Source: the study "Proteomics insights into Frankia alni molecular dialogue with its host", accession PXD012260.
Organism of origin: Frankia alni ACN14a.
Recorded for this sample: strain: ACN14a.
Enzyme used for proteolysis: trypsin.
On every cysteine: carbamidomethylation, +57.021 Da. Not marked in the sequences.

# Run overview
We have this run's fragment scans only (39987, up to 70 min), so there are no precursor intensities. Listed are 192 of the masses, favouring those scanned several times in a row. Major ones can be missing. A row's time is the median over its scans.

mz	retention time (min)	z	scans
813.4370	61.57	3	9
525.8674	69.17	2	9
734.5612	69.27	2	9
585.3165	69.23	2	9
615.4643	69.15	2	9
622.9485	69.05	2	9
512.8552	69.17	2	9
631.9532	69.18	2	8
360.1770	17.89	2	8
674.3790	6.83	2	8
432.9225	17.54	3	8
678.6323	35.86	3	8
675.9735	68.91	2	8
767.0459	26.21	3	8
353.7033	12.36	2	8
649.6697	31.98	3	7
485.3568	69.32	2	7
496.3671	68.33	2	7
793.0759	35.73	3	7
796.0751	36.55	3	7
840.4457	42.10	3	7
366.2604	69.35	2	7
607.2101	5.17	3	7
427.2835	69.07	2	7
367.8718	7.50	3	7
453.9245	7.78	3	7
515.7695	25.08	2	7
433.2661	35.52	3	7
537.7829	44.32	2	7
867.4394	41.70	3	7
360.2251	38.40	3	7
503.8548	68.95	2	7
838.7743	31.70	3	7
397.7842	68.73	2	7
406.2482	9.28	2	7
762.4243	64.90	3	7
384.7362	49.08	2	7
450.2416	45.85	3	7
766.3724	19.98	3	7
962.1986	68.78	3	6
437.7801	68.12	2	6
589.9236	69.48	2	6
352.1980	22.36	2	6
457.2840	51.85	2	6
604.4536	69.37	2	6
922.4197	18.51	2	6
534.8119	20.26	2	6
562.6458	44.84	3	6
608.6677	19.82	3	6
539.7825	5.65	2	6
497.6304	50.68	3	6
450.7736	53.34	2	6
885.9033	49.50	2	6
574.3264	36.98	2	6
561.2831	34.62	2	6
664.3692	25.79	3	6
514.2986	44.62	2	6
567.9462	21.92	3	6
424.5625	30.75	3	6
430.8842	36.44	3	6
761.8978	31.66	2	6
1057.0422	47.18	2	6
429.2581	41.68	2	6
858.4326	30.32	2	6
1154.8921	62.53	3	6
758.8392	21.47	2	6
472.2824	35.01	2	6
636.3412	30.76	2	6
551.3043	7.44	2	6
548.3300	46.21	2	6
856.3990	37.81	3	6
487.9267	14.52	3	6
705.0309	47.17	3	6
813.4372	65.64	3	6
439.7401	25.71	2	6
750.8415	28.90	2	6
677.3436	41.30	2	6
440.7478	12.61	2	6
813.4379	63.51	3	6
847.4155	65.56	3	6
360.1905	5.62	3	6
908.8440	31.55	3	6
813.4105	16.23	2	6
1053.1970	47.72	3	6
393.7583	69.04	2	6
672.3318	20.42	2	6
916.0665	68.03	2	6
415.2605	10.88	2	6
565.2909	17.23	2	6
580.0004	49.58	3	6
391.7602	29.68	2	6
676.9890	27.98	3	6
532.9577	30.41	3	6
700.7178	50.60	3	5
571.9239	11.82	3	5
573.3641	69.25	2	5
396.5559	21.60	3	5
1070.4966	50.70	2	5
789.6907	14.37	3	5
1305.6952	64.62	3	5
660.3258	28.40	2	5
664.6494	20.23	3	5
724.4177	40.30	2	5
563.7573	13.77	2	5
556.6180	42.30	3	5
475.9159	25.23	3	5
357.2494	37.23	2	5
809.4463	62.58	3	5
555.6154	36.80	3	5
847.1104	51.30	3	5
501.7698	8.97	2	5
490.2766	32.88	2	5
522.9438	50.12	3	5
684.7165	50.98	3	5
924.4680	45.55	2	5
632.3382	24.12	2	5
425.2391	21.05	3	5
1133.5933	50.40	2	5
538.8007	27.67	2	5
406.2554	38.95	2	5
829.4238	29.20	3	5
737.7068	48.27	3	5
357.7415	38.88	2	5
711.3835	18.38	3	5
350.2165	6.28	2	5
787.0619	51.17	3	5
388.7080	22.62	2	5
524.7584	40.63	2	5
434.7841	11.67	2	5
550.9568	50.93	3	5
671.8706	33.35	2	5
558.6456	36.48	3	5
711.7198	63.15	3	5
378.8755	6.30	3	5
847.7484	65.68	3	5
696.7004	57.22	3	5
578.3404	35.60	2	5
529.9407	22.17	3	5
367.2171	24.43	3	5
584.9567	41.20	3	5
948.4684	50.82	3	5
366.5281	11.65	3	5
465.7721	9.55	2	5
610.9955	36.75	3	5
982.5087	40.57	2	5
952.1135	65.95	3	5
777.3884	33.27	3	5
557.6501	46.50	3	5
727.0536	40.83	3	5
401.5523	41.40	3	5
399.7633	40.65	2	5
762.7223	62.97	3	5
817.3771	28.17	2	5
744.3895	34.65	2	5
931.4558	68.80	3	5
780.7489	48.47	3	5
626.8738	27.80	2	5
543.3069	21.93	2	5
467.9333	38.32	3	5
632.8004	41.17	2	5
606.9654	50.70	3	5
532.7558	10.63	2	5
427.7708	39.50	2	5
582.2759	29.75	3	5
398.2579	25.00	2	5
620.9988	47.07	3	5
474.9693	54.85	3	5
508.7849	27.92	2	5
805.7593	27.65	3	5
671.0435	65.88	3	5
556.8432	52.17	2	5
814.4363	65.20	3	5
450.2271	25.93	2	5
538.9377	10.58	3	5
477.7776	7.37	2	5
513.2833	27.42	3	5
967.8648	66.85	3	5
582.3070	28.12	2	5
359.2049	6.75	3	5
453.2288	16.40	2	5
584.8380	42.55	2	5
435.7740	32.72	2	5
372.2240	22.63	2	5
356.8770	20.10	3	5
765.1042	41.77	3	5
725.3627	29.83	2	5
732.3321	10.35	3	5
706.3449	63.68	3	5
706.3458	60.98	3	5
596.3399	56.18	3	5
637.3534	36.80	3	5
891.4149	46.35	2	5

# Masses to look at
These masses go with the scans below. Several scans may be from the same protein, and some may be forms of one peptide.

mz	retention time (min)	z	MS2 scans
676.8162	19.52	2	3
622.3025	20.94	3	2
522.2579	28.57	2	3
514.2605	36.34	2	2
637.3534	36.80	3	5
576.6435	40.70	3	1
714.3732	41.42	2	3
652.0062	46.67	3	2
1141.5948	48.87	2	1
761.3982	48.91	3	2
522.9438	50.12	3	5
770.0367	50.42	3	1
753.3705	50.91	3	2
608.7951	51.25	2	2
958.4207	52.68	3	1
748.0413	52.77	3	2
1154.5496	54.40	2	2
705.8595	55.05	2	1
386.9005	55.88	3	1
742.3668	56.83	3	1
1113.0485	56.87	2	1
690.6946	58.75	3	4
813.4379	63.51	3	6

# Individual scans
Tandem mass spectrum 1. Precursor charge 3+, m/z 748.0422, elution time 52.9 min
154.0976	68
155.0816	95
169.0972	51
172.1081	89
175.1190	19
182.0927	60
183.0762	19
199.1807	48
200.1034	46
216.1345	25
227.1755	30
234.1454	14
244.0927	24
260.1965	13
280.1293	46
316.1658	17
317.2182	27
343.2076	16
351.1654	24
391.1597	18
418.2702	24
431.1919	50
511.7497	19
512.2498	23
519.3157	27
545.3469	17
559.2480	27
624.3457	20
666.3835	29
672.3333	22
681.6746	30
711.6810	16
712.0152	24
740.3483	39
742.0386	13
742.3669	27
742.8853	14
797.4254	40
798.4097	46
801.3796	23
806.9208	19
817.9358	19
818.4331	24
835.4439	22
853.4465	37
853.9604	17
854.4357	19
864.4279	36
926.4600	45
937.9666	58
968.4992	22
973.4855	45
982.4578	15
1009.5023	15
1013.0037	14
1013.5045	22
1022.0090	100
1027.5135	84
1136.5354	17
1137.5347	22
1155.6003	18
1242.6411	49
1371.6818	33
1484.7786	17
Assigned peaks:
260.20 y2
317.22 y3
418.27 y4
519.32 y5
666.38 y6
797.43 y7
926.46 y8
1027.51 y9
1155.60 y10
1242.64 y11
1371.68 y12
1484.78 y13
742.89 y13^2+
806.92 y14^2+
864.43 y15^2+
937.97 y16^2+
973.49 y17^2+
1022.01 y18^2+
681.67 y18^3+
200.10 b2
1009.50 y9-H2O
798.41 y14-NH3^2+
1013.00 y18-H2O^2+
1013.50 y18-NH3^2+
182.09 b2-H2O
183.08 b2-NH3
280.13 b3-NH3
351.17 b4-NH3
740.35 b7-H2O
982.46 b9-H2O
172.11 a2
742.04 parent-H2O^3+
742.37 parent-NH3^3+
169.10 int AP
216.13 int SK
244.09 int DQ
316.17 int PAF
391.16 int FDQ
431.19 int PAFD
559.25 int PAFDQ
672.33 int PAFDQL
First choice: QAPAFDQLESKTEMFTTGIK
Certainty: 99%
Runners-up: none in contention

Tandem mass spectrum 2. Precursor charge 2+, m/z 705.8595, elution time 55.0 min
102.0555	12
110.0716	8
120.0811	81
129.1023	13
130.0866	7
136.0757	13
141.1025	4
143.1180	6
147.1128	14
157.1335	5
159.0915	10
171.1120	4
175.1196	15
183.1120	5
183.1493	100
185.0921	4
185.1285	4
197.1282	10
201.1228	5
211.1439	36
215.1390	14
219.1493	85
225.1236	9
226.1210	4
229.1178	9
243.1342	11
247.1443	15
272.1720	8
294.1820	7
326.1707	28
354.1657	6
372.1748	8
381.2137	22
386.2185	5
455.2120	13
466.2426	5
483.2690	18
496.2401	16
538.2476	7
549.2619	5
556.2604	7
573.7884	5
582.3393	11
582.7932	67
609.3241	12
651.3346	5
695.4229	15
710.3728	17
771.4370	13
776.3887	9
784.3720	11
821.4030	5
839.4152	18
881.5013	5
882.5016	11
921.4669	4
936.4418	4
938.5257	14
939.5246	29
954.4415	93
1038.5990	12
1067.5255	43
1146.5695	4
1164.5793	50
Assigned peaks:
147.11 y1
294.18 y2
381.21 y3
496.24 y4
609.32 y5
710.37 y6
839.42 y7
954.44 y8
1067.53 y9
1164.58 y10
582.79 y10^2+
247.14 b2
129.10 y1-H2O
130.09 y1-NH3
821.40 y7-H2O
1146.57 y10-H2O
573.79 y10-H2O^2+
219.15 a2
183.15 int PL-CO
197.13 int VP
201.12 int LD-CO
211.14 int PL
215.14 int TI
229.12 int LD
326.17 int PLD
455.21 int PLDE
556.26 int PLDET
102.06 imm(E)
120.08 imm(F)
First choice: FVPLDETIDSFK
Certainty: 99%
Runners-up: none in contention

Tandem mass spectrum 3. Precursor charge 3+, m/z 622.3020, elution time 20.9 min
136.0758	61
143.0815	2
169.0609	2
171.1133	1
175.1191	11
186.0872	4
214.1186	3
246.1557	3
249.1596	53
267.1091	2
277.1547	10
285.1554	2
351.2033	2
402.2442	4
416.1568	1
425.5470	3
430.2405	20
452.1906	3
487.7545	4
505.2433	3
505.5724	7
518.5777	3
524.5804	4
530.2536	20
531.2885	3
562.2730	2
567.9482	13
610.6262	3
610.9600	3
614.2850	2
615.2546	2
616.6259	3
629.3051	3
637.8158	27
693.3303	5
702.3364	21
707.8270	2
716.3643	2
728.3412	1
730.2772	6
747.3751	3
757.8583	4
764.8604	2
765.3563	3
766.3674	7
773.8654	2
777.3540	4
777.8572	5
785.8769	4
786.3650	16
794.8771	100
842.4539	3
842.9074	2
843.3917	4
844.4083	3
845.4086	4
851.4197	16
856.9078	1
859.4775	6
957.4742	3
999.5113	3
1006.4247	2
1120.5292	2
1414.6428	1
Assigned peaks:
175.12 y1
402.24 y3
531.29 y4
859.48 y7
430.24 y7^2+
487.75 y8^2+
637.82 y10^2+
702.34 y11^2+
766.37 y12^2+
794.88 y13^2+
530.25 y13^3+
851.42 y14^2+
567.95 y14^3+
277.15 b2
728.34 b6
1006.42 b8
842.45 y7-NH3
957.47 y8-NH3
1120.53 y9-NH3
629.31 y10-NH3^2+
693.33 y11-H2O^2+
757.86 y12-NH3^2+
785.88 y13-H2O^2+
786.37 y13-NH3^2+
842.91 y14-NH3^2+
249.16 a2
616.63 parent-NH3^3+
171.11 int LG
186.09 int GQ
267.11 int EH
416.16 int HYD
452.19 int GQEH
136.08 imm(Y)
First choice: YLGQEHYDTAREVQR
Certainty: 99%
Runners-up: none in contention

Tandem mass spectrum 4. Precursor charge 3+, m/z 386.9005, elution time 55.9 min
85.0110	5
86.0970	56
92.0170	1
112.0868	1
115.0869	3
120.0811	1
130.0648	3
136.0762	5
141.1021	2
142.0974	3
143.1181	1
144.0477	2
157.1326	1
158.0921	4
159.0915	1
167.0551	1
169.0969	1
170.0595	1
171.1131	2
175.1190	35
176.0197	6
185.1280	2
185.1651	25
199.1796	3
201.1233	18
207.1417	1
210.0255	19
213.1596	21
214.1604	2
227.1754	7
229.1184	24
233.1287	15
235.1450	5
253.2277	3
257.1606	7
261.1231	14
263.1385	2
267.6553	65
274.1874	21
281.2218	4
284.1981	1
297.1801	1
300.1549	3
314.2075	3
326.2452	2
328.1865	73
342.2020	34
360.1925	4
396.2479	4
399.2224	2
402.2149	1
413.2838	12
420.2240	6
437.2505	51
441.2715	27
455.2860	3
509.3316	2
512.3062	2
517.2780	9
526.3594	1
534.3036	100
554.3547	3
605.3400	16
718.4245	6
Assigned peaks:
175.12 y1
274.19 y2
437.25 y3
534.30 y4
267.66 y4^2+
605.34 y5
718.42 y6
213.16 b2
328.19 b3
441.27 b4
554.35 b5
158.09 y1-NH3
257.16 y2-NH3
420.22 y3-NH3
517.28 y4-NH3
185.17 a2
526.36 a5
141.10 int AP-CO
157.13 int LA-CO
169.10 int AP
185.13 int LA
199.18 int LL-CO
201.12 int ID-CO
227.18 int LL
229.12 int ID
233.13 int PY-CO
235.15 int YV-CO
261.12 int PY
263.14 int YV
342.20 int IDL
360.19 int PYV
455.29 int IDLL
86.10 imm(L/I)
112.09 imm(R-NH3)
136.08 imm(Y)
214.16 b2 M+1
First choice: VIDLLAPYVR
Certainty: 99%
Runners-up: none in contention

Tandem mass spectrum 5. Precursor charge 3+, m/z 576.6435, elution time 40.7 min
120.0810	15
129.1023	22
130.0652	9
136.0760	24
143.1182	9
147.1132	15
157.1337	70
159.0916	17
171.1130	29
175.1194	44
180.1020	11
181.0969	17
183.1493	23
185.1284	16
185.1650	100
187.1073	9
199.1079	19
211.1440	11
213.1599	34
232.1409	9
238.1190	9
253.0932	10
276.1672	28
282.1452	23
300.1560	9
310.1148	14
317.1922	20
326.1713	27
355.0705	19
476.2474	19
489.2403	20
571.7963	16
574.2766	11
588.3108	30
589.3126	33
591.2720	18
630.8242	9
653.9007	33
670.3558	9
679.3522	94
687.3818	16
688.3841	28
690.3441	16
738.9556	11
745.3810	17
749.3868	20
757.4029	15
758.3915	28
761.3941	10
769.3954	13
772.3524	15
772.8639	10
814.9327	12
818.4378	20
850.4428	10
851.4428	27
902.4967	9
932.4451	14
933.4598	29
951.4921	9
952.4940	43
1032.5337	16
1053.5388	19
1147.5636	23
Assigned peaks:
175.12 y1
276.17 y2
476.25 y4
591.27 y5
690.34 y6
818.44 y7
933.46 y8
1032.53 y9
1147.56 y10
574.28 y10^2+
630.82 y11^2+
679.35 y12^2+
758.39 y14^2+
814.93 y15^2+
213.16 b2
670.36 y12-H2O^2+
749.39 y14-H2O^2+
185.17 a2
326.17 int PLD
First choice: VLGTPLDVDKVDAETR
Certainty: 99%
Runners-up: none in contention

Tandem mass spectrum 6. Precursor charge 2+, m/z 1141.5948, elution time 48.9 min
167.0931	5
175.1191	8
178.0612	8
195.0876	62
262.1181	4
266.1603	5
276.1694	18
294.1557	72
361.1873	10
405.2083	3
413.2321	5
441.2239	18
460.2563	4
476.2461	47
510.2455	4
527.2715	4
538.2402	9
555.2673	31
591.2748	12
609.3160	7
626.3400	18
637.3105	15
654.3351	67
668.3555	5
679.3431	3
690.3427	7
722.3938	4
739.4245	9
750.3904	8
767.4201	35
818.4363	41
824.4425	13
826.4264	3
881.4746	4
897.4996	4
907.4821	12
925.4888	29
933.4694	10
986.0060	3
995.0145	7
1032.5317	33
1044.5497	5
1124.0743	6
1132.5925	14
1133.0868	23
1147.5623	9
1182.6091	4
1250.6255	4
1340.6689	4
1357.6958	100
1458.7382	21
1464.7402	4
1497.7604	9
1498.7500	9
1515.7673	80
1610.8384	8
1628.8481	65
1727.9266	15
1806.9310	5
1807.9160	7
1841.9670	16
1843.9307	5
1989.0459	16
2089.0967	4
Against scan 5, this peptide measures about 554.27 Da heavier. Recurring here: scan 5's y4, y5, y6, y7, y8, y9, y10 and y12^2+. Shifted by that mass: that scan's b2 to 767.42 (b7 here).
Assigned peaks:
175.12 y1
276.17 y2
405.21 y3
476.25 y4
591.27 y5
690.34 y6
818.44 y7
933.47 y8
1032.53 y9
1147.56 y10
1357.70 y12
679.34 y12^2+
1458.74 y13
1515.77 y14
1628.85 y15
1727.93 y16
1841.97 y17
1989.05 y18
995.01 y18^2+
1044.55 y19^2+
195.09 b2
294.16 b3
441.22 b4
555.27 b5
654.34 b6
767.42 b7
824.44 b8
925.49 b9
1464.74 b14
1806.93 b17
1340.67 y12-NH3
1497.76 y14-H2O
1498.75 y14-NH3
1610.84 y15-H2O
986.01 y18-H2O^2+
538.24 b5-NH3
637.31 b6-NH3
750.39 b7-NH3
907.48 b9-H2O
167.09 a2
266.16 a3
413.23 a4
527.27 a5
626.34 a6
739.42 a7
897.50 a9
1132.59 parent-H2O^2+
1133.09 parent-NH3^2+
262.12 int FN
361.19 int VFN
460.26 int VFNV
First choice: GHVFNVLGTPLDVDKVDAETR
Certainty: 99%
Runners-up: none in contention

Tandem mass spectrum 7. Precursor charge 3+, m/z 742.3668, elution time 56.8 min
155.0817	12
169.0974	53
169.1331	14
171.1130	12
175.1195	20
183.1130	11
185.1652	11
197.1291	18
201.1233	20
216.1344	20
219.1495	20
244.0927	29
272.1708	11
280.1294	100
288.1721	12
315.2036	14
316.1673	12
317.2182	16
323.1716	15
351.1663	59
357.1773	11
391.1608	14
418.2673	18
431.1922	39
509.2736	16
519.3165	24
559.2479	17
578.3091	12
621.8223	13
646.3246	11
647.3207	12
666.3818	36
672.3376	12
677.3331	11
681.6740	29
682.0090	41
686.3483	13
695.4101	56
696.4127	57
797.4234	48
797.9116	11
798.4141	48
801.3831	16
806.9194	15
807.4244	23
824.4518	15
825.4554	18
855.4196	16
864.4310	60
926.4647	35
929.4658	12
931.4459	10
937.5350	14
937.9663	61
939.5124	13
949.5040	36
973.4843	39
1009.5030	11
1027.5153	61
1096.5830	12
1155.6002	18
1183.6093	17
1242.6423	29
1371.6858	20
Compared with scan 1, the neutral mass is about 17.03 Da lighter. Recurring here: scan 1's y10, y11, y12, y14^2+, y15^2+, y16^2+, y17^2+ and y18^3+.
Assigned peaks:
317.22 y3
418.27 y4
519.32 y5
666.38 y6
797.42 y7
926.46 y8
1027.52 y9
1155.60 y10
578.31 y10^2+
1242.64 y11
621.82 y11^2+
1371.69 y12
686.35 y12^2+
806.92 y14^2+
864.43 y15^2+
937.97 y16^2+
973.48 y17^2+
681.67 y18^3+
280.13 b3
351.17 b4
201.12 y4-NH3^2+
1009.50 y9-H2O
797.91 y14-H2O^2+
855.42 y15-H2O^2+
155.08 a2
323.17 a4
169.10 int AP
171.11 int GI
216.13 int SK
244.09 int DQ
316.17 int PAF
357.18 int DQL
391.16 int FDQ
431.19 int PAFD
559.25 int PAFDQ
672.34 int PAFDQL
682.01 y18^3+ M+1
807.42 y14^2+ M+1
First choice: (-17.03)-QAPAFDQLESKTEMFTTGIK
Certainty: 99%
Runners-up: none in contention
Another precursor seems to contribute: VFDGGAVPTNLTLLEPPVASPK (3+, m/z 741.41): b7 646.32, y7 695.41, y8 824.45, y9 937.54

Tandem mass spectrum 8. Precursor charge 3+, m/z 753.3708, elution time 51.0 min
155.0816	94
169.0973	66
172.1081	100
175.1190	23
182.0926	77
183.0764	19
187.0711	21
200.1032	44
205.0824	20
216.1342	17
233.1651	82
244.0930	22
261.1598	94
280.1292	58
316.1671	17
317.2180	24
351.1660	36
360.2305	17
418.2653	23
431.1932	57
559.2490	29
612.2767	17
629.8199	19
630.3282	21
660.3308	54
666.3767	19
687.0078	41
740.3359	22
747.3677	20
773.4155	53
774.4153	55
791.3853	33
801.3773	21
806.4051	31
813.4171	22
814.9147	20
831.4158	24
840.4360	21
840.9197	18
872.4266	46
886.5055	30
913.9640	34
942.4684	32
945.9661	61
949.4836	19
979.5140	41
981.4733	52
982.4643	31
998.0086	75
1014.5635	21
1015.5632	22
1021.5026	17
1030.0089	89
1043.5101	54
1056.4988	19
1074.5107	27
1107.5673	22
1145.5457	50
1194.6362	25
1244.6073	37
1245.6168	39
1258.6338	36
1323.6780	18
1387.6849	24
Relative to scan 1, this peptide measures about 15.99 Da heavier. Shared peaks include that scan's b2, y3, y4 and y6. Moved by the same mass, divided by the ion's charge: scan 1's y7 to 813.42, y9 to 1043.51, y11 to 1258.63, y12 to 1387.68, y14^2+ to 814.91.
Assigned peaks:
317.22 y3
418.27 y4
666.38 y6
813.42 y7
942.47 y8
1043.51 y9
1258.63 y11
629.82 y11^2+
1387.68 y12
814.91 y14^2+
872.43 y15^2+
945.97 y16^2+
981.47 y17^2+
1030.01 y18^2+
687.01 y18^3+
200.10 b2
1056.50 b19^2+
979.51 y9-CH4SO
1194.64 y11-CH4SO
1323.68 y12-CH4SO
806.41 y14-NH3^2+
913.96 y16-CH4SO^2+
949.48 y17-CH4SO^2+
998.01 y18-CH4SO^2+
1021.50 y18-NH3^2+
182.09 b2-H2O
183.08 b2-NH3
280.13 b3-NH3
351.17 b4-NH3
612.28 b6-H2O
740.34 b7-H2O
982.46 b9-H2O
172.11 a2
747.37 parent-H2O^3+
169.10 int AP
216.13 int SK
244.09 int DQ
316.17 int PAF
431.19 int PAFD
559.25 int PAFDQ
First choice: QAPAFDQLESKTEM(+15.99)FTTGIK
Certainty: 99%
Runners-up: none in contention

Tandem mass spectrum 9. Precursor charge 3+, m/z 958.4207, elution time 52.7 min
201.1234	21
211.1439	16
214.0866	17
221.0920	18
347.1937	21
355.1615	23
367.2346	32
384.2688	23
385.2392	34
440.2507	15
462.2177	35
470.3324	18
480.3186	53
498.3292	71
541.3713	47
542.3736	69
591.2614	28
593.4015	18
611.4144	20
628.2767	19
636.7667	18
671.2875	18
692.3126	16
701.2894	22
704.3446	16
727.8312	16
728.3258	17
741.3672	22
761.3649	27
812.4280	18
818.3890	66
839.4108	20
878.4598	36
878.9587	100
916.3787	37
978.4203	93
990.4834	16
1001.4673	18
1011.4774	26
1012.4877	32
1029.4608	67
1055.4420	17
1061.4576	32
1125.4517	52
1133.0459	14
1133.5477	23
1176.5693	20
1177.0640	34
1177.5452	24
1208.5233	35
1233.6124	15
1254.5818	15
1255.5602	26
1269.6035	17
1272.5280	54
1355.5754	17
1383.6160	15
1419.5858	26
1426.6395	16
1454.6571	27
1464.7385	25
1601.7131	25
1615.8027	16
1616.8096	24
Assigned peaks:
347.19 y3
462.22 y4
591.26 y5
704.34 y6
761.36 y7
818.39 y8
978.42 y9
1125.45 y10
1272.53 y11
636.77 y11^2+
1419.59 y12
201.12 b2
916.38 b8
1029.46 b9
1255.56 b11
628.28 b11^2+
1383.62 b12
692.31 b12^2+
1454.66 b13
727.83 b13^2+
1601.71 b14
1061.46 y10-CH4SO
1208.52 y11-CH4SO
701.29 y12-H2O^2+
1001.47 a9
355.16 int PEQ
First choice: LSQGDYDHLPEQAFFM(+15.99)CGGIEDAEK
Certainty: 99%
Runners-up: none in contention

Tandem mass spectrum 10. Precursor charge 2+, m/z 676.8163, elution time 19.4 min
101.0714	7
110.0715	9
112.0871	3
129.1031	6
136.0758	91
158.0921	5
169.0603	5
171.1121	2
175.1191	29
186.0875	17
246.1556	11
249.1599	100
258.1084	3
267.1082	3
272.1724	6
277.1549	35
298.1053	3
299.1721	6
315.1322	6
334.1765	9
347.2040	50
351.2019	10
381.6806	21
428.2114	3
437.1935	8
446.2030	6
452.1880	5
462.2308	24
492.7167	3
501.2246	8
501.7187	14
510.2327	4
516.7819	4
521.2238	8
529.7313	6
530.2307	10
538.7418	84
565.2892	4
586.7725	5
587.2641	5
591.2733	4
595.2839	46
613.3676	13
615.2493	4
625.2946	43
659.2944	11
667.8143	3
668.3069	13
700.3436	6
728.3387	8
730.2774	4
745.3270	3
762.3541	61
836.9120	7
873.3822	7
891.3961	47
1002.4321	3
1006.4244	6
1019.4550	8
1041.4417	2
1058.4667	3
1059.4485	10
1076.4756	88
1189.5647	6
Relative to scan 3, this peptide measures about 512.27 Da lighter. The peaks in common include that scan's b2, b6, b8 and y1. Shifted by that mass, divided by the ion's charge: that scan's y7 to 347.20 (y3 here), y10^2+ to 381.68 (y6^2+ here), y12^2+ to 510.23 (y8^2+ here), y13^2+ to 538.74 (y9^2+ here), y14^2+ to 595.28 (y10^2+ here).
Assigned peaks:
175.12 y1
246.16 y2
347.20 y3
625.29 y5
762.35 y6
381.68 y6^2+
1019.46 y8
510.23 y8^2+
1076.48 y9
538.74 y9^2+
1189.56 y10
595.28 y10^2+
277.15 b2
334.18 b3
462.23 b4
591.27 b5
728.34 b6
891.40 b7
446.20 b7^2+
1006.42 b8
158.09 y1-NH3
745.33 y6-NH3
1002.43 y8-NH3
501.22 y8-H2O^2+
501.72 y8-NH3^2+
1058.47 y9-H2O
1059.45 y9-NH3
529.73 y9-H2O^2+
530.23 y9-NH3^2+
586.77 y10-NH3^2+
873.38 b7-H2O
249.16 a2
700.34 a6
667.81 parent-H2O^2+
668.31 parent-NH3^2+
171.11 int LG
186.09 int GQ
258.11 int QE
267.11 int EH
299.17 int LGQ
315.13 int GQE
428.21 int LGQE
452.19 int GQEH
101.07 imm(Q)
110.07 imm(H)
112.09 imm(R-NH3)
136.08 imm(Y)
First choice: YLGQEHYDTAR
Certainty: 99%
Runners-up: none in contention

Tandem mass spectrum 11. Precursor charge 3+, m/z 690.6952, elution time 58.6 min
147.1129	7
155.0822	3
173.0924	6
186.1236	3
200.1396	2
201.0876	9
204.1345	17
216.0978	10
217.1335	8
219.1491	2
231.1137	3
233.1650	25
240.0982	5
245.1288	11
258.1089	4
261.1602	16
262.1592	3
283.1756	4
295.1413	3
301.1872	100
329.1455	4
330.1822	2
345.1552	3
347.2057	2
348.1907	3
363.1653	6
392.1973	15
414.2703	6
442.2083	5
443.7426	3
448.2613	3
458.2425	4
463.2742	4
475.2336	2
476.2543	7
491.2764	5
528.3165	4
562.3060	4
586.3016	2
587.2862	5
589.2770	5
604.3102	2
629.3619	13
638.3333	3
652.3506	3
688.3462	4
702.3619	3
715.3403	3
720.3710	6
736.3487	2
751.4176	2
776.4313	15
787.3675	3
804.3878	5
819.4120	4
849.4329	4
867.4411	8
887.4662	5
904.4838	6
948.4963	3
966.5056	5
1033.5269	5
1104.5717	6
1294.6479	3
Assigned peaks:
147.11 y1
204.13 y2
301.19 y3
414.27 y4
528.32 y5
629.36 y6
776.43 y7
904.48 y8
1033.53 y9
1104.57 y10
261.16 b2
348.19 b3
476.25 b4
720.37 b6
867.44 b7
966.51 b8
1294.65 b11
186.12 y2-H2O
283.18 y3-H2O
887.47 y8-NH3
443.74 y8-H2O^2+
330.18 b3-H2O
458.24 b4-H2O
702.36 b6-H2O
849.43 b7-H2O
948.50 b8-H2O
233.17 a2
155.08 int PG
173.09 int AE-CO
201.09 int AE
216.10 int SQ
217.13 int PF-CO
240.10 int EQ-H2O
245.13 int PF
258.11 int EQ
329.15 int AEQ
345.16 int FTN-H2O
363.17 int FTN
392.20 int PFF
562.31 int PFFVA
First choice: FLSQPFFVAEQFTNIPGK
Certainty: 99%
Runners-up: none in contention

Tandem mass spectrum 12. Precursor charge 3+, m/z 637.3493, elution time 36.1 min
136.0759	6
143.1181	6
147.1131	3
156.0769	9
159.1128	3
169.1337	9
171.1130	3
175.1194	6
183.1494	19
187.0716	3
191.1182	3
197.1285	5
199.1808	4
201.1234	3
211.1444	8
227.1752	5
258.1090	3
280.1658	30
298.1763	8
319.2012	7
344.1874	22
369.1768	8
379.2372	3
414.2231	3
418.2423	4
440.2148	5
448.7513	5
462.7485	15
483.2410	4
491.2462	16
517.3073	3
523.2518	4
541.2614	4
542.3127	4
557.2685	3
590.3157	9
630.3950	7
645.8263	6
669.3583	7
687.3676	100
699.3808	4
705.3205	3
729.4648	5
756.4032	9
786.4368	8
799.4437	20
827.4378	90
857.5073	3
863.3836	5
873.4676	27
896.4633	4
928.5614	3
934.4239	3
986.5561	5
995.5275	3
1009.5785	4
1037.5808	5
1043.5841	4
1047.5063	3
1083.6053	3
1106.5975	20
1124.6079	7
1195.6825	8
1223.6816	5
Assigned peaks:
147.11 y1
319.20 y3
491.25 y5
590.32 y6
687.37 y7
344.19 y7^2+
786.44 y8
873.47 y9
986.56 y10
1083.61 y11
542.31 y11^2+
699.38 b7
756.40 b8
827.44 b9
414.22 b9^2+
462.75 b10^2+
1037.58 b11
1124.61 b12
1223.68 b13
669.36 y7-H2O
1106.60 b12-H2O
799.44 a9
1009.58 a11
1195.68 a13
143.12 int AV-CO
169.13 int VP-CO
171.11 int AV
183.15 int PI-CO
187.07 int DA
197.13 int VP
201.12 int IS
211.14 int PI
280.17 int PIS-H2O
298.18 int PIS
369.18 int PVGD
440.21 int PVGDA
541.26 int PVGDAT
First choice: GAVVRDTGAPISVPVGDATK
Certainty: 99%
Runners-up: none in contention

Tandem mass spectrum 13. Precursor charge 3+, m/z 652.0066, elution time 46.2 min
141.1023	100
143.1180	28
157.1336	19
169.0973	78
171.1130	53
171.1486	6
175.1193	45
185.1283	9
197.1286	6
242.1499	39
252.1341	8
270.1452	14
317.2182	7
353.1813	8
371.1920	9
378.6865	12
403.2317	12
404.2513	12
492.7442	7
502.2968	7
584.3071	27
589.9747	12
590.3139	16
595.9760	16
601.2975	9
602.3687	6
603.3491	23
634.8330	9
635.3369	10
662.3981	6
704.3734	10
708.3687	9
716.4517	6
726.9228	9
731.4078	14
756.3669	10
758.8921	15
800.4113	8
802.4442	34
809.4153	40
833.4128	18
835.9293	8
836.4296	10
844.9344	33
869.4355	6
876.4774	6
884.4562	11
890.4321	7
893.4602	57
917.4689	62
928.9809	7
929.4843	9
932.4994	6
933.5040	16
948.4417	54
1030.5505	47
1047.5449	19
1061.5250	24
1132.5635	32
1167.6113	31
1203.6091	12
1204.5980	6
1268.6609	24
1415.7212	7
Assigned peaks:
175.12 y1
403.23 y3
502.30 y4
603.35 y5
731.41 y6
802.44 y7
917.47 y8
1030.55 y9
1167.61 y10
584.31 y10^2+
1268.66 y11
634.83 y11^2+
1415.72 y12
708.37 y12^2+
758.89 y13^2+
809.42 y14^2+
844.93 y15^2+
893.46 y16^2+
595.98 y16^3+
928.98 y17^2+
169.10 b2
800.41 y14-H2O^2+
835.93 y15-H2O^2+
884.46 y16-H2O^2+
141.10 a2
252.13 int PAT-H2O
270.15 int PAT
371.19 int PATT
635.34 y11^2+ M+1
836.43 y15-H2O^2+ M+1
929.48 y17^2+ M+1
First choice: PAPATTFTHLDAQTVLDR
Certainty: 99%
Runners-up: none in contention

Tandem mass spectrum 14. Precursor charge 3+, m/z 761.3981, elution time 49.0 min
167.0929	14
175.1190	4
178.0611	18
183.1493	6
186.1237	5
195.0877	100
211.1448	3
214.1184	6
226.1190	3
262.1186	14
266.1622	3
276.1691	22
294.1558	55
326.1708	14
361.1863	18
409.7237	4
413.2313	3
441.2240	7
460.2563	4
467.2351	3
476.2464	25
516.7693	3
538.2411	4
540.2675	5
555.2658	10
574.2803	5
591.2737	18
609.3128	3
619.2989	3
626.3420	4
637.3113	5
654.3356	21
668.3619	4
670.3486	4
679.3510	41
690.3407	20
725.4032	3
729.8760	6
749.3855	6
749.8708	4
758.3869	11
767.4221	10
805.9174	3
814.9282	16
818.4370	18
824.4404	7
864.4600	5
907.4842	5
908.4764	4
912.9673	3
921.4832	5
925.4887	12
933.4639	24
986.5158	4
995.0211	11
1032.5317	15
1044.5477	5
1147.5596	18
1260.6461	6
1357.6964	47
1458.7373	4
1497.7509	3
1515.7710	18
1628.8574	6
The same neutral mass as scan 6, in a different charge state and at about the same time. Shared peaks include scan 6's y10, y12, y12^2+, y13, y14, y15, y18^2+ and y19^2+.
Assigned peaks:
175.12 y1
276.17 y2
476.25 y4
591.27 y5
690.34 y6
818.44 y7
409.72 y7^2+
933.46 y8
467.24 y8^2+
1032.53 y9
516.77 y9^2+
1147.56 y10
574.28 y10^2+
1260.65 y11
1357.70 y12
679.35 y12^2+
1458.74 y13
729.88 y13^2+
1515.77 y14
758.39 y14^2+
1628.86 y15
814.93 y15^2+
864.46 y16^2+
921.48 y17^2+
995.02 y18^2+
1044.55 y19^2+
195.09 b2
294.16 b3
441.22 b4
555.27 b5
654.34 b6
767.42 b7
824.44 b8
925.49 b9
670.35 y12-H2O^2+
1497.75 y14-H2O
749.39 y14-H2O^2+
749.87 y14-NH3^2+
805.92 y15-H2O^2+
912.97 y17-NH3^2+
538.24 b5-NH3
637.31 b6-NH3
907.48 b9-H2O
167.09 a2
266.16 a3
413.23 a4
626.34 a6
183.15 int PL-CO
186.12 int NV-CO
211.14 int PL
214.12 int NV
262.12 int FN
326.17 int PLD
361.19 int VFN
460.26 int VFNV
540.27 int PLDVD
668.36 int PLDVDK
First choice: GHVFNVLGTPLDVDKVDAETR
Certainty: 99%
Runners-up: none in contention

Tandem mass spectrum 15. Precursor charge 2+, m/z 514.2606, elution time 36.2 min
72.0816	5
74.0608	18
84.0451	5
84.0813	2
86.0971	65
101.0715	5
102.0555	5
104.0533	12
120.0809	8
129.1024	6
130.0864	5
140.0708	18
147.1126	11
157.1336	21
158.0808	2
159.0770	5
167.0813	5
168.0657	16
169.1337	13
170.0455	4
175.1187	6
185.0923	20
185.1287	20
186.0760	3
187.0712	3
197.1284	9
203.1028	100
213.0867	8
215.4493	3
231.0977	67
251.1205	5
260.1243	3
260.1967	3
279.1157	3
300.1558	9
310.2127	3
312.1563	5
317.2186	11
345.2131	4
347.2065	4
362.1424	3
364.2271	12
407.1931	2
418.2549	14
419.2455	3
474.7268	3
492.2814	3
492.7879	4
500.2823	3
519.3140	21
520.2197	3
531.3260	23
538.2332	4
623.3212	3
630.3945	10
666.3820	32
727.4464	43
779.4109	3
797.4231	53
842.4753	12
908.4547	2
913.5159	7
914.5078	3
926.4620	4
Compared with scan 1, this peptide measures about 1214.60 Da lighter. Recurring here: that scan's y2, y3, y5, y6, y7 and y8.
Assigned peaks:
147.11 y1
260.20 y2
317.22 y3
519.31 y5
666.38 y6
797.42 y7
926.46 y8
231.10 b2
362.14 b3
129.10 y1-H2O
130.09 y1-NH3
779.41 y7-H2O
908.45 y8-H2O
213.09 b2-H2O
74.06 a1
203.10 a2
159.08 int TG
251.12 int MF-CO
260.12 int TTG
279.12 int MF
407.19 int FTTG
84.05 imm(E-H2O)
84.08 imm(K-NH3)
86.10 imm(L/I)
102.06 imm(E)
104.05 imm(M)
120.08 imm(F)
First choice: TEMFTTGIK
Certainty: 99%
Runners-up: none in contention
Another precursor seems to contribute: IADPVLAATR (2+, m/z 513.80): y1 175.12, b2 185.13, b3 300.16, y3 347.21, y5 531.33, y6 630.39, y7 727.45, y8 842.48, y9 913.52

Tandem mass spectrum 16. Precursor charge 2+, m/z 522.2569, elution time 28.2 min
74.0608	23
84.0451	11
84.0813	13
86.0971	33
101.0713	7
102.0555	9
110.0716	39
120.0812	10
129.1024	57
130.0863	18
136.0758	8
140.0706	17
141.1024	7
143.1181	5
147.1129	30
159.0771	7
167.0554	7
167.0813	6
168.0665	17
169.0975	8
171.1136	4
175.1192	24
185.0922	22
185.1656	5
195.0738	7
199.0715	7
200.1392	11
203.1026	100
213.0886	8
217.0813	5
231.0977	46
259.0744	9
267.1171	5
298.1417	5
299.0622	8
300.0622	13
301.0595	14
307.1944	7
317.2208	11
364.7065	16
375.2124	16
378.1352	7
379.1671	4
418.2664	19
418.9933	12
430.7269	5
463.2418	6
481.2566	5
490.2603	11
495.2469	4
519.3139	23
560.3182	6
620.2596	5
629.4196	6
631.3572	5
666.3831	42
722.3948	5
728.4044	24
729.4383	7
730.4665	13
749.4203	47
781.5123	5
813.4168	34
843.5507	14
Against scan 15, this peptide measures about 15.99 Da heavier. Recurring here: scan 15's b2, y1, y3, y5 and y6. Moved by the same mass: that scan's b3 to 378.14, y7 to 813.42.
Assigned peaks:
147.11 y1
317.22 y3
418.27 y4
519.31 y5
666.38 y6
813.42 y7
231.10 b2
378.14 b3
129.10 y1-H2O
130.09 y1-NH3
749.42 y7-CH4SO
213.09 b2-H2O
74.06 a1
203.10 a2
490.26 parent-CH4SO^2+
143.12 int GI-CO
159.08 int TG
171.11 int GI
84.05 imm(E-H2O)
84.08 imm(K-NH3)
86.10 imm(L/I)
102.06 imm(E)
120.08 imm(F)
First choice: TEM(+15.99)FTTGIK
Certainty: 99%
Runners-up: none in contention

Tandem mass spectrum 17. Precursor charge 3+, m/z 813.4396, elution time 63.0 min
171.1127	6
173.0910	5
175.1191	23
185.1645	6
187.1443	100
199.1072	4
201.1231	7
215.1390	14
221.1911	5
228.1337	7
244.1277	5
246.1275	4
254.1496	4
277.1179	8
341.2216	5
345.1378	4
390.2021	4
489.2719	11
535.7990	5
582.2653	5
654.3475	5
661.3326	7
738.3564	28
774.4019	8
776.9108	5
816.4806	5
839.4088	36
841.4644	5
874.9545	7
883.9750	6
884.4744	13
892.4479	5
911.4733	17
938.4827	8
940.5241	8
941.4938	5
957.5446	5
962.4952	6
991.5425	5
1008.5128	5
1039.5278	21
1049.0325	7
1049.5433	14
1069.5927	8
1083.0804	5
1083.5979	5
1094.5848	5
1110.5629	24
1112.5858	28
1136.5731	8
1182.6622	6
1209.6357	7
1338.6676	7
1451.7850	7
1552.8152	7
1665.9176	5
Assigned peaks:
175.12 y1
489.27 y4
661.33 y6
774.40 y7
911.47 y8
1039.53 y9
1110.56 y10
1209.64 y11
1338.67 y12
1451.79 y13
1552.82 y14
776.91 y14^2+
1665.92 y15
883.98 y16^2+
940.52 y17^2+
1112.59 y21^2+
215.14 b2
874.95 y16-H2O^2+
254.15 b3-H2O
654.35 b7-H2O
187.14 a2
171.11 int IG
201.12 int TV
228.13 int IGG
First choice: TIGGETLTLTLEVAQHIGDNTVR
Certainty: 90%
Runners-up: none in contention

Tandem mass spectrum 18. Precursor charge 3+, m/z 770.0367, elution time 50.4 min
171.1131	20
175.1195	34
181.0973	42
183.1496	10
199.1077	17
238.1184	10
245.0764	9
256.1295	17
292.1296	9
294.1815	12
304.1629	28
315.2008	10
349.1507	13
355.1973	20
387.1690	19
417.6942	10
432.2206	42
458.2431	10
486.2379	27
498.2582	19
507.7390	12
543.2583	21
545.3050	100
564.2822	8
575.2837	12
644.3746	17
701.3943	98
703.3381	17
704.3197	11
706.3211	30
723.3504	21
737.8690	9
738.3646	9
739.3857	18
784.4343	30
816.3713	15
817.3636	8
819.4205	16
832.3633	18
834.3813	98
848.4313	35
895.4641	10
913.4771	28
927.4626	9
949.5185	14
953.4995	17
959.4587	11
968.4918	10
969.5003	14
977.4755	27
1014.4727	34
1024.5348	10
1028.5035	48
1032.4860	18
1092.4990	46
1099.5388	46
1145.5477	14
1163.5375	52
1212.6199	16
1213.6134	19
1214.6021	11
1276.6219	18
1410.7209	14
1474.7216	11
Assigned peaks:
175.12 y1
304.16 y2
432.22 y3
545.31 y4
644.37 y5
701.39 y6
848.43 y7
977.48 y8
1092.50 y9
1163.54 y10
1276.62 y11
1474.72 y13
737.87 y13^2+
387.17 b4
486.24 b5
543.26 b6
706.32 b7
834.38 b8
1032.49 b10
784.43 y7-CH4SO
913.48 y8-CH4SO
959.46 y8-H2O
1028.50 y9-CH4SO
1099.54 y10-CH4SO
1212.62 y11-CH4SO
1410.72 y13-CH4SO
816.37 b8-H2O
817.36 b8-NH3
1014.47 b10-H2O
458.24 a5
171.11 int AV
181.10 int PT-H2O
199.11 int PT
238.12 int PSA-H2O
245.08 int DE
256.13 int PSA
292.13 int YQ
349.15 int GYQ
355.20 int PSAV
498.26 int PTLAD
575.28 int PSAVGY
738.36 y13^2+ M+1
1213.61 y11-CH4SO M+1
First choice: MPSAVGYQPTLADEM(+15.99)GVLQER
Certainty: 99%
Runners-up: none in contention

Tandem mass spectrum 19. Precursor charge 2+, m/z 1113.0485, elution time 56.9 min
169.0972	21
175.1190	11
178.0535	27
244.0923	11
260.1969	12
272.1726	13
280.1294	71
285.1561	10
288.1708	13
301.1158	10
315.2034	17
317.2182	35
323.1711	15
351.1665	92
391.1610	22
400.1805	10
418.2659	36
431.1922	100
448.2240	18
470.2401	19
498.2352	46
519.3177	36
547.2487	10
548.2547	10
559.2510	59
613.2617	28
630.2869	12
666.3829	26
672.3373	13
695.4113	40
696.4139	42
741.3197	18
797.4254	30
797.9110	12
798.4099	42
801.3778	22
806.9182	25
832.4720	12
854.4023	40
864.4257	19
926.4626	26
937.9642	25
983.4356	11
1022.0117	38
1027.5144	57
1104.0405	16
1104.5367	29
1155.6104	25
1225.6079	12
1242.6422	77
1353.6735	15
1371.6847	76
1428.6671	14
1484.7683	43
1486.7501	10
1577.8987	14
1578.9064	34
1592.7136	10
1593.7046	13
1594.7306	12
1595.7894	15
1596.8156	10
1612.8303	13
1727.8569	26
Same neutral mass as scan 7, at another charge and at about the same time. Shared peaks include scan 7's y8, y9, y10, y11, y12, y14^2+, y15^2+ and y16^2+.
Assigned peaks:
260.20 y2
317.22 y3
418.27 y4
519.32 y5
666.38 y6
797.43 y7
926.46 y8
1027.51 y9
1155.61 y10
1242.64 y11
1371.68 y12
1484.77 y13
1612.83 y14
806.92 y14^2+
1727.86 y15
864.43 y15^2+
937.96 y16^2+
1022.01 y18^2+
280.13 b3
351.17 b4
498.24 b5
613.26 b6
741.32 b7
854.40 b8
1428.67 b13
1225.61 y11-NH3
1353.67 y12-H2O
1595.79 y14-NH3
797.91 y14-H2O^2+
798.41 y14-NH3^2+
323.17 a4
470.24 a5
1104.04 parent-H2O^2+
1104.54 parent-NH3^2+
169.10 int AP
244.09 int DQ
391.16 int FDQ
431.19 int PAFD
559.25 int PAFDQ
672.34 int PAFDQL
First choice: (-17.03)-QAPAFDQLESKTEMFTTGIK
Certainty: 99%
Runners-up: none in contention

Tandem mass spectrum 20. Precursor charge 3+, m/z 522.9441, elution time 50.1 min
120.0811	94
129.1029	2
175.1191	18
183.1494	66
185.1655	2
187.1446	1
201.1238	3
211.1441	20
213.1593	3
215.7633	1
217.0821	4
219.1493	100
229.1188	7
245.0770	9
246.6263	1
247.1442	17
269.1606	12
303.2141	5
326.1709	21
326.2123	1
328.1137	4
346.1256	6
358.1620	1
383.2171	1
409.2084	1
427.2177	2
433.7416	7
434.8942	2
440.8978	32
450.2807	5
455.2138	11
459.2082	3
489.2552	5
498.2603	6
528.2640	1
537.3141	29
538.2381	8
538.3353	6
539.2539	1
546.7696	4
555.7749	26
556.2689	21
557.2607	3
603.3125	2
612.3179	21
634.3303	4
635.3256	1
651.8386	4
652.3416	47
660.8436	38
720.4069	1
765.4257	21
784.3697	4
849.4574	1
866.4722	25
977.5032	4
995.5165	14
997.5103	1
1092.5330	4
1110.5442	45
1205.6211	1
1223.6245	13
Relative to scan 2, the neutral mass is about 156.11 Da heavier. Recurring here: that scan's b2. Moved by the same mass: scan 2's y1 to 303.21 (y2 here), y2 to 450.28 (y3 here), y3 to 537.31 (y4 here), y4 to 652.34 (y5 here), y5 to 765.43 (y6 here).
Assigned peaks:
175.12 y1
303.21 y2
450.28 y3
537.31 y4
269.16 y4^2+
652.34 y5
765.43 y6
383.22 y6^2+
866.47 y7
433.74 y7^2+
995.52 y8
498.26 y8^2+
1110.54 y9
555.77 y9^2+
1223.62 y10
612.32 y10^2+
660.84 y11^2+
440.90 y11^3+
247.14 b2
634.33 y5-H2O
977.50 y8-H2O
489.26 y8-H2O^2+
1092.53 y9-H2O
546.77 y9-H2O^2+
1205.62 y10-H2O
603.31 y10-H2O^2+
651.84 y11-H2O^2+
219.15 a2
183.15 int PL-CO
201.12 int LD-CO
211.14 int PL
217.08 int DE-CO
229.12 int LD
245.08 int DE
326.17 int PLD
328.11 int DET-H2O
346.13 int DET
358.16 int LDE
455.21 int PLDE
459.21 int LDET
120.08 imm(F)
First choice: FVPLDETIDSFKR
Certainty: 99%
Runners-up: none in contention

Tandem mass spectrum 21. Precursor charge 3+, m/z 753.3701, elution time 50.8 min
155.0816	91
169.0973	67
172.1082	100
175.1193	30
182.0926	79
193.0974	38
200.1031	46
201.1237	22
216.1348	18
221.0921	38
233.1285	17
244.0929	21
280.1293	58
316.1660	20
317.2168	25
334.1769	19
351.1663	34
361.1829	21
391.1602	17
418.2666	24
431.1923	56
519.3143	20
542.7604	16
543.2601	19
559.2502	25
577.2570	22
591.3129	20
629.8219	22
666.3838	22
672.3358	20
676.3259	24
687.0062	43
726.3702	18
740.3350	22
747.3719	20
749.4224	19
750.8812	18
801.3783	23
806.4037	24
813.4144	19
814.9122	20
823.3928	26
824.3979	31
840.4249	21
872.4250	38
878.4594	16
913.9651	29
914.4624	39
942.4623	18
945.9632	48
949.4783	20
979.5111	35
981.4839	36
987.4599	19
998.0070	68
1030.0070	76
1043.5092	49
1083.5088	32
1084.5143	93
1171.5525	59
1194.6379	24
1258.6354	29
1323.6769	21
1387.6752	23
Same precursor as scan 8 and at about the same time. The peaks in common include that scan's y11^2+, y12, y14^2+, y15^2+, y16^2+, y17^2+, y18^2+ and y18^3+.
Assigned peaks:
317.22 y3
418.27 y4
519.31 y5
666.38 y6
813.41 y7
942.46 y8
1043.51 y9
1258.64 y11
629.82 y11^2+
1387.68 y12
750.88 y13^2+
814.91 y14^2+
872.43 y15^2+
945.96 y16^2+
981.48 y17^2+
1030.01 y18^2+
687.01 y18^3+
200.10 b2
201.12 y4-NH3^2+
749.42 y7-CH4SO
878.46 y8-CH4SO
979.51 y9-CH4SO
1194.64 y11-CH4SO
1323.68 y12-CH4SO
806.40 y14-NH3^2+
840.42 y15-CH4SO^2+
913.97 y16-CH4SO^2+
949.48 y17-CH4SO^2+
998.01 y18-CH4SO^2+
182.09 b2-H2O
280.13 b3-NH3
351.17 b4-NH3
740.34 b7-H2O
172.11 a2
747.37 parent-H2O^3+
169.10 int AP
216.13 int SK
244.09 int DQ
316.17 int PAF
391.16 int FDQ
431.19 int PAFD
559.25 int PAFDQ
672.34 int PAFDQL
914.46 y16-CH4SO^2+ M+1
First choice: QAPAFDQLESKTEM(+15.99)FTTGIK
Certainty: 99%
Runners-up: none in contention

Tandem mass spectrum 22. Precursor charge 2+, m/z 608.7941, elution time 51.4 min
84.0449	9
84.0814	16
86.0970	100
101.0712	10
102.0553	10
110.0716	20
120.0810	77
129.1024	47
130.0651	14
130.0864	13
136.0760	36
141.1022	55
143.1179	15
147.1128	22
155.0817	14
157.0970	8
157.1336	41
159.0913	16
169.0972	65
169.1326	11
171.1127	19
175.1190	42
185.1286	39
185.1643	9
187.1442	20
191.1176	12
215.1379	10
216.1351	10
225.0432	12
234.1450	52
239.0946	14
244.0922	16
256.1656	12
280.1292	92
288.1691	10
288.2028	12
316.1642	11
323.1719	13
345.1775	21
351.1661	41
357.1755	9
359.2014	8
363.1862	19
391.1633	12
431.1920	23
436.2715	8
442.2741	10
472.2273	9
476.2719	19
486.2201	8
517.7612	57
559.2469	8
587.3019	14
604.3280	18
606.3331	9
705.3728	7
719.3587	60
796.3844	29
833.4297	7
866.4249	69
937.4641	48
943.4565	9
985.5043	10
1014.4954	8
Against scan 7, this peptide measures about 1008.50 Da lighter. Recurring here: that scan's b3 and b4. Shifted by that mass: scan 7's y11 to 234.15 (y2 here), y12 to 363.19 (y3 here).
Assigned peaks:
147.11 y1
234.15 y2
363.19 y3
476.27 y4
604.33 y5
719.36 y6
866.42 y7
937.46 y8
517.76 y9^2+
280.13 b3
351.17 b4
129.10 y1-H2O
130.09 y1-NH3
216.14 y2-H2O
345.18 y3-H2O
587.30 y5-NH3
84.04 a1
155.08 a2
323.17 a4
141.10 int AP-CO
169.10 int AP
244.09 int DQ
316.16 int PAF
357.18 int DQL
391.16 int FDQ
431.19 int PAFD
486.22 int DQLE
559.25 int PAFDQ
84.08 imm(K-NH3)
86.10 imm(L/I)
101.07 imm(Q)
102.06 imm(E)
120.08 imm(F)
First choice: (-17.03)-QAPAFDQLESK
Certainty: 99%
Runners-up: none in contention

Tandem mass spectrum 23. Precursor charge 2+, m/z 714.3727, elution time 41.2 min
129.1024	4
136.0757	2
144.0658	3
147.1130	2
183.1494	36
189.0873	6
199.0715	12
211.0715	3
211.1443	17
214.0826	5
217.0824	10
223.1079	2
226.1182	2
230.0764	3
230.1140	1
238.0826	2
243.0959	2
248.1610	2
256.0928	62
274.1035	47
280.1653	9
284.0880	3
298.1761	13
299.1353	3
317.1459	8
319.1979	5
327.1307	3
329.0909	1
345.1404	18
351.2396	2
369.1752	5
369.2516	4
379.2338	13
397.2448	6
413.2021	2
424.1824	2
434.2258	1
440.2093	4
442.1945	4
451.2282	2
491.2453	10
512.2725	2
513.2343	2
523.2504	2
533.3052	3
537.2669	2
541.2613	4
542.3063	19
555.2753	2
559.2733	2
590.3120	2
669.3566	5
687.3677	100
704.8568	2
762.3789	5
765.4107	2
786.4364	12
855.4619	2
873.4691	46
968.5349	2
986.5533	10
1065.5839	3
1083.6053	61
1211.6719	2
Against scan 12, the neutral mass is about 482.30 Da lighter. The peaks in common include that scan's y5, y6, y7, y8, y9, y10, y11 and y11^2+. Moved by the same mass: scan 12's b7 to 217.08 (b2 here), b8 to 274.10 (b3 here), b9 to 345.14 (b4 here), b11 to 555.28 (b6 here).
Assigned peaks:
147.11 y1
248.16 y2
319.20 y3
434.23 y4
491.25 y5
590.31 y6
687.37 y7
786.44 y8
873.47 y9
986.55 y10
1083.61 y11
542.31 y11^2+
1211.67 y13
217.08 b2
274.10 b3
345.14 b4
442.19 b5
555.28 b6
129.10 y1-H2O
669.36 y7-H2O
855.46 y9-H2O
968.53 y10-H2O
533.31 y11-H2O^2+
199.07 b2-H2O
256.09 b3-H2O
327.13 b4-H2O
424.18 b5-H2O
537.27 b6-H2O
189.09 a2
317.15 a4
183.15 int PI-CO
211.14 int PI
226.12 int GAP
230.11 int TGA
280.17 int PIS-H2O
298.18 int PIS
369.18 int PVGD
397.24 int PISV
541.26 int PVGDAT
First choice: DTGAPISVPVGDATK
Certainty: 99%
Runners-up: none in contention

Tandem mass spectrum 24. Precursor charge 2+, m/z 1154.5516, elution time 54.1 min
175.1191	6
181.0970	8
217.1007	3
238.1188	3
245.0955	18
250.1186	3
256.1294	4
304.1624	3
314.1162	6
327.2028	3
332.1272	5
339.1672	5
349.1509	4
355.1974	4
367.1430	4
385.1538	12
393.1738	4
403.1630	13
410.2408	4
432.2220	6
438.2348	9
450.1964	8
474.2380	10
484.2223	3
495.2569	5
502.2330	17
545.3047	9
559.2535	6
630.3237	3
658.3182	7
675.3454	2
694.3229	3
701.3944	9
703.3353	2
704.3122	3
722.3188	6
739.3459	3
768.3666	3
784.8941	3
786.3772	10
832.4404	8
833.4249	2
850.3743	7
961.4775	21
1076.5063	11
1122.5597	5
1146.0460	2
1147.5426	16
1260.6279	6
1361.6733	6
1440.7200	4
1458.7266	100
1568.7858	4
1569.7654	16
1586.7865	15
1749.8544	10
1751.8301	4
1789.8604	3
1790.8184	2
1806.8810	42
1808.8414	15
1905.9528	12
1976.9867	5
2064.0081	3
The same neutral mass as scan 18, in a different charge state, but 4 min later. A modification may sit on another residue here, which would move the fragments between the two sites. The peaks in common include that scan's y1, y2, y3, y4 and y6.
Assigned peaks:
175.12 y1
304.16 y2
432.22 y3
545.30 y4
701.39 y6
832.44 y7
961.48 y8
1076.51 y9
1147.54 y10
1260.63 y11
1361.67 y12
1458.73 y13
1586.79 y14
1749.85 y15
1806.88 y16
1905.95 y17
1976.99 y18
2064.01 y19
245.10 b2
332.13 b3
403.16 b4
502.23 b5
559.25 b6
722.32 b7
850.37 b8
1440.72 y13-H2O
1568.79 y14-H2O
1569.77 y14-NH3
784.89 y14-H2O^2+
181.10 b2-CH4SO
314.12 b3-H2O
339.17 b4-CH4SO
385.15 b4-H2O
438.23 b5-CH4SO
484.22 b5-H2O
495.26 b6-CH4SO
658.32 b7-CH4SO
704.31 b7-H2O
786.38 b8-CH4SO
217.10 a2
474.24 a5
694.32 a7
1122.56 parent-CH4SO^2+
1146.05 parent-NH3^2+
238.12 int PSA-H2O
256.13 int PSA
349.15 int GYQ
355.20 int PSAV
First choice: M(+15.99)PSAVGYQPTLADEMGVLQER
Certainty: 99%
Runners-up: none in contention

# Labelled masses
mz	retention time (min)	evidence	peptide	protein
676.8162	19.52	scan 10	YLGQEHYDTAR	atpD
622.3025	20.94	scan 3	YLGQEHYDTAREVQR	atpD
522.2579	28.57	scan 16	TEM(+15.99)FTTGIK	atpD
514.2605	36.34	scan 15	TEMFTTGIK	atpD
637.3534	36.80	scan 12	GAVVRDTGAPISVPVGDATK	atpD
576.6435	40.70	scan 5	VLGTPLDVDKVDAETR	atpD
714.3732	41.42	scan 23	DTGAPISVPVGDATK	atpD
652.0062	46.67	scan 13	PAPATTFTHLDAQTVLDR	atpD
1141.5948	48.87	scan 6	GHVFNVLGTPLDVDKVDAETR	atpD
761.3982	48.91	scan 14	GHVFNVLGTPLDVDKVDAETR	atpD
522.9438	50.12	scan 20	FVPLDETIDSFKR	atpD
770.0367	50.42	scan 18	MPSAVGYQPTLADEM(+15.99)GVLQER	atpD
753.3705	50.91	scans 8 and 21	QAPAFDQLESKTEM(+15.99)FTTGIK	atpD
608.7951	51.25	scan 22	(-17.03)-QAPAFDQLESK	atpD
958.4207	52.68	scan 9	LSQGDYDHLPEQAFFM(+15.99)CGGIEDAEK	atpD
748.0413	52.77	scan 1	QAPAFDQLESKTEMFTTGIK	atpD
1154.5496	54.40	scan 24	M(+15.99)PSAVGYQPTLADEMGVLQER	atpD
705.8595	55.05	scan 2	FVPLDETIDSFK	atpD
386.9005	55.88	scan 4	VIDLLAPYVR	atpD
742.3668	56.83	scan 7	(-17.03)-QAPAFDQLESKTEMFTTGIK	atpD
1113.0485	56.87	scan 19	(-17.03)-QAPAFDQLESKTEMFTTGIK	atpD
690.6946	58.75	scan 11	FLSQPFFVAEQFTNIPGK	atpD
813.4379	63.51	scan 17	TIGGETLTLTLEVAQHIGDNTVR	atpD

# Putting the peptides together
- Scans 1, 2, 3, 4, 5, 6, 7, 8, 9, 10, 11, 12, 13, 14, 15, 16, 17, 18, 19, 20, 21, 22, 23 and 24: 17 peptides of ATP synthase subunit beta (atpD, Q0RDB4). These scans cover residues 50-72, 85-125, 131-160, 281-301, 326-343, 368-382 and 419-474 of its 479 residues.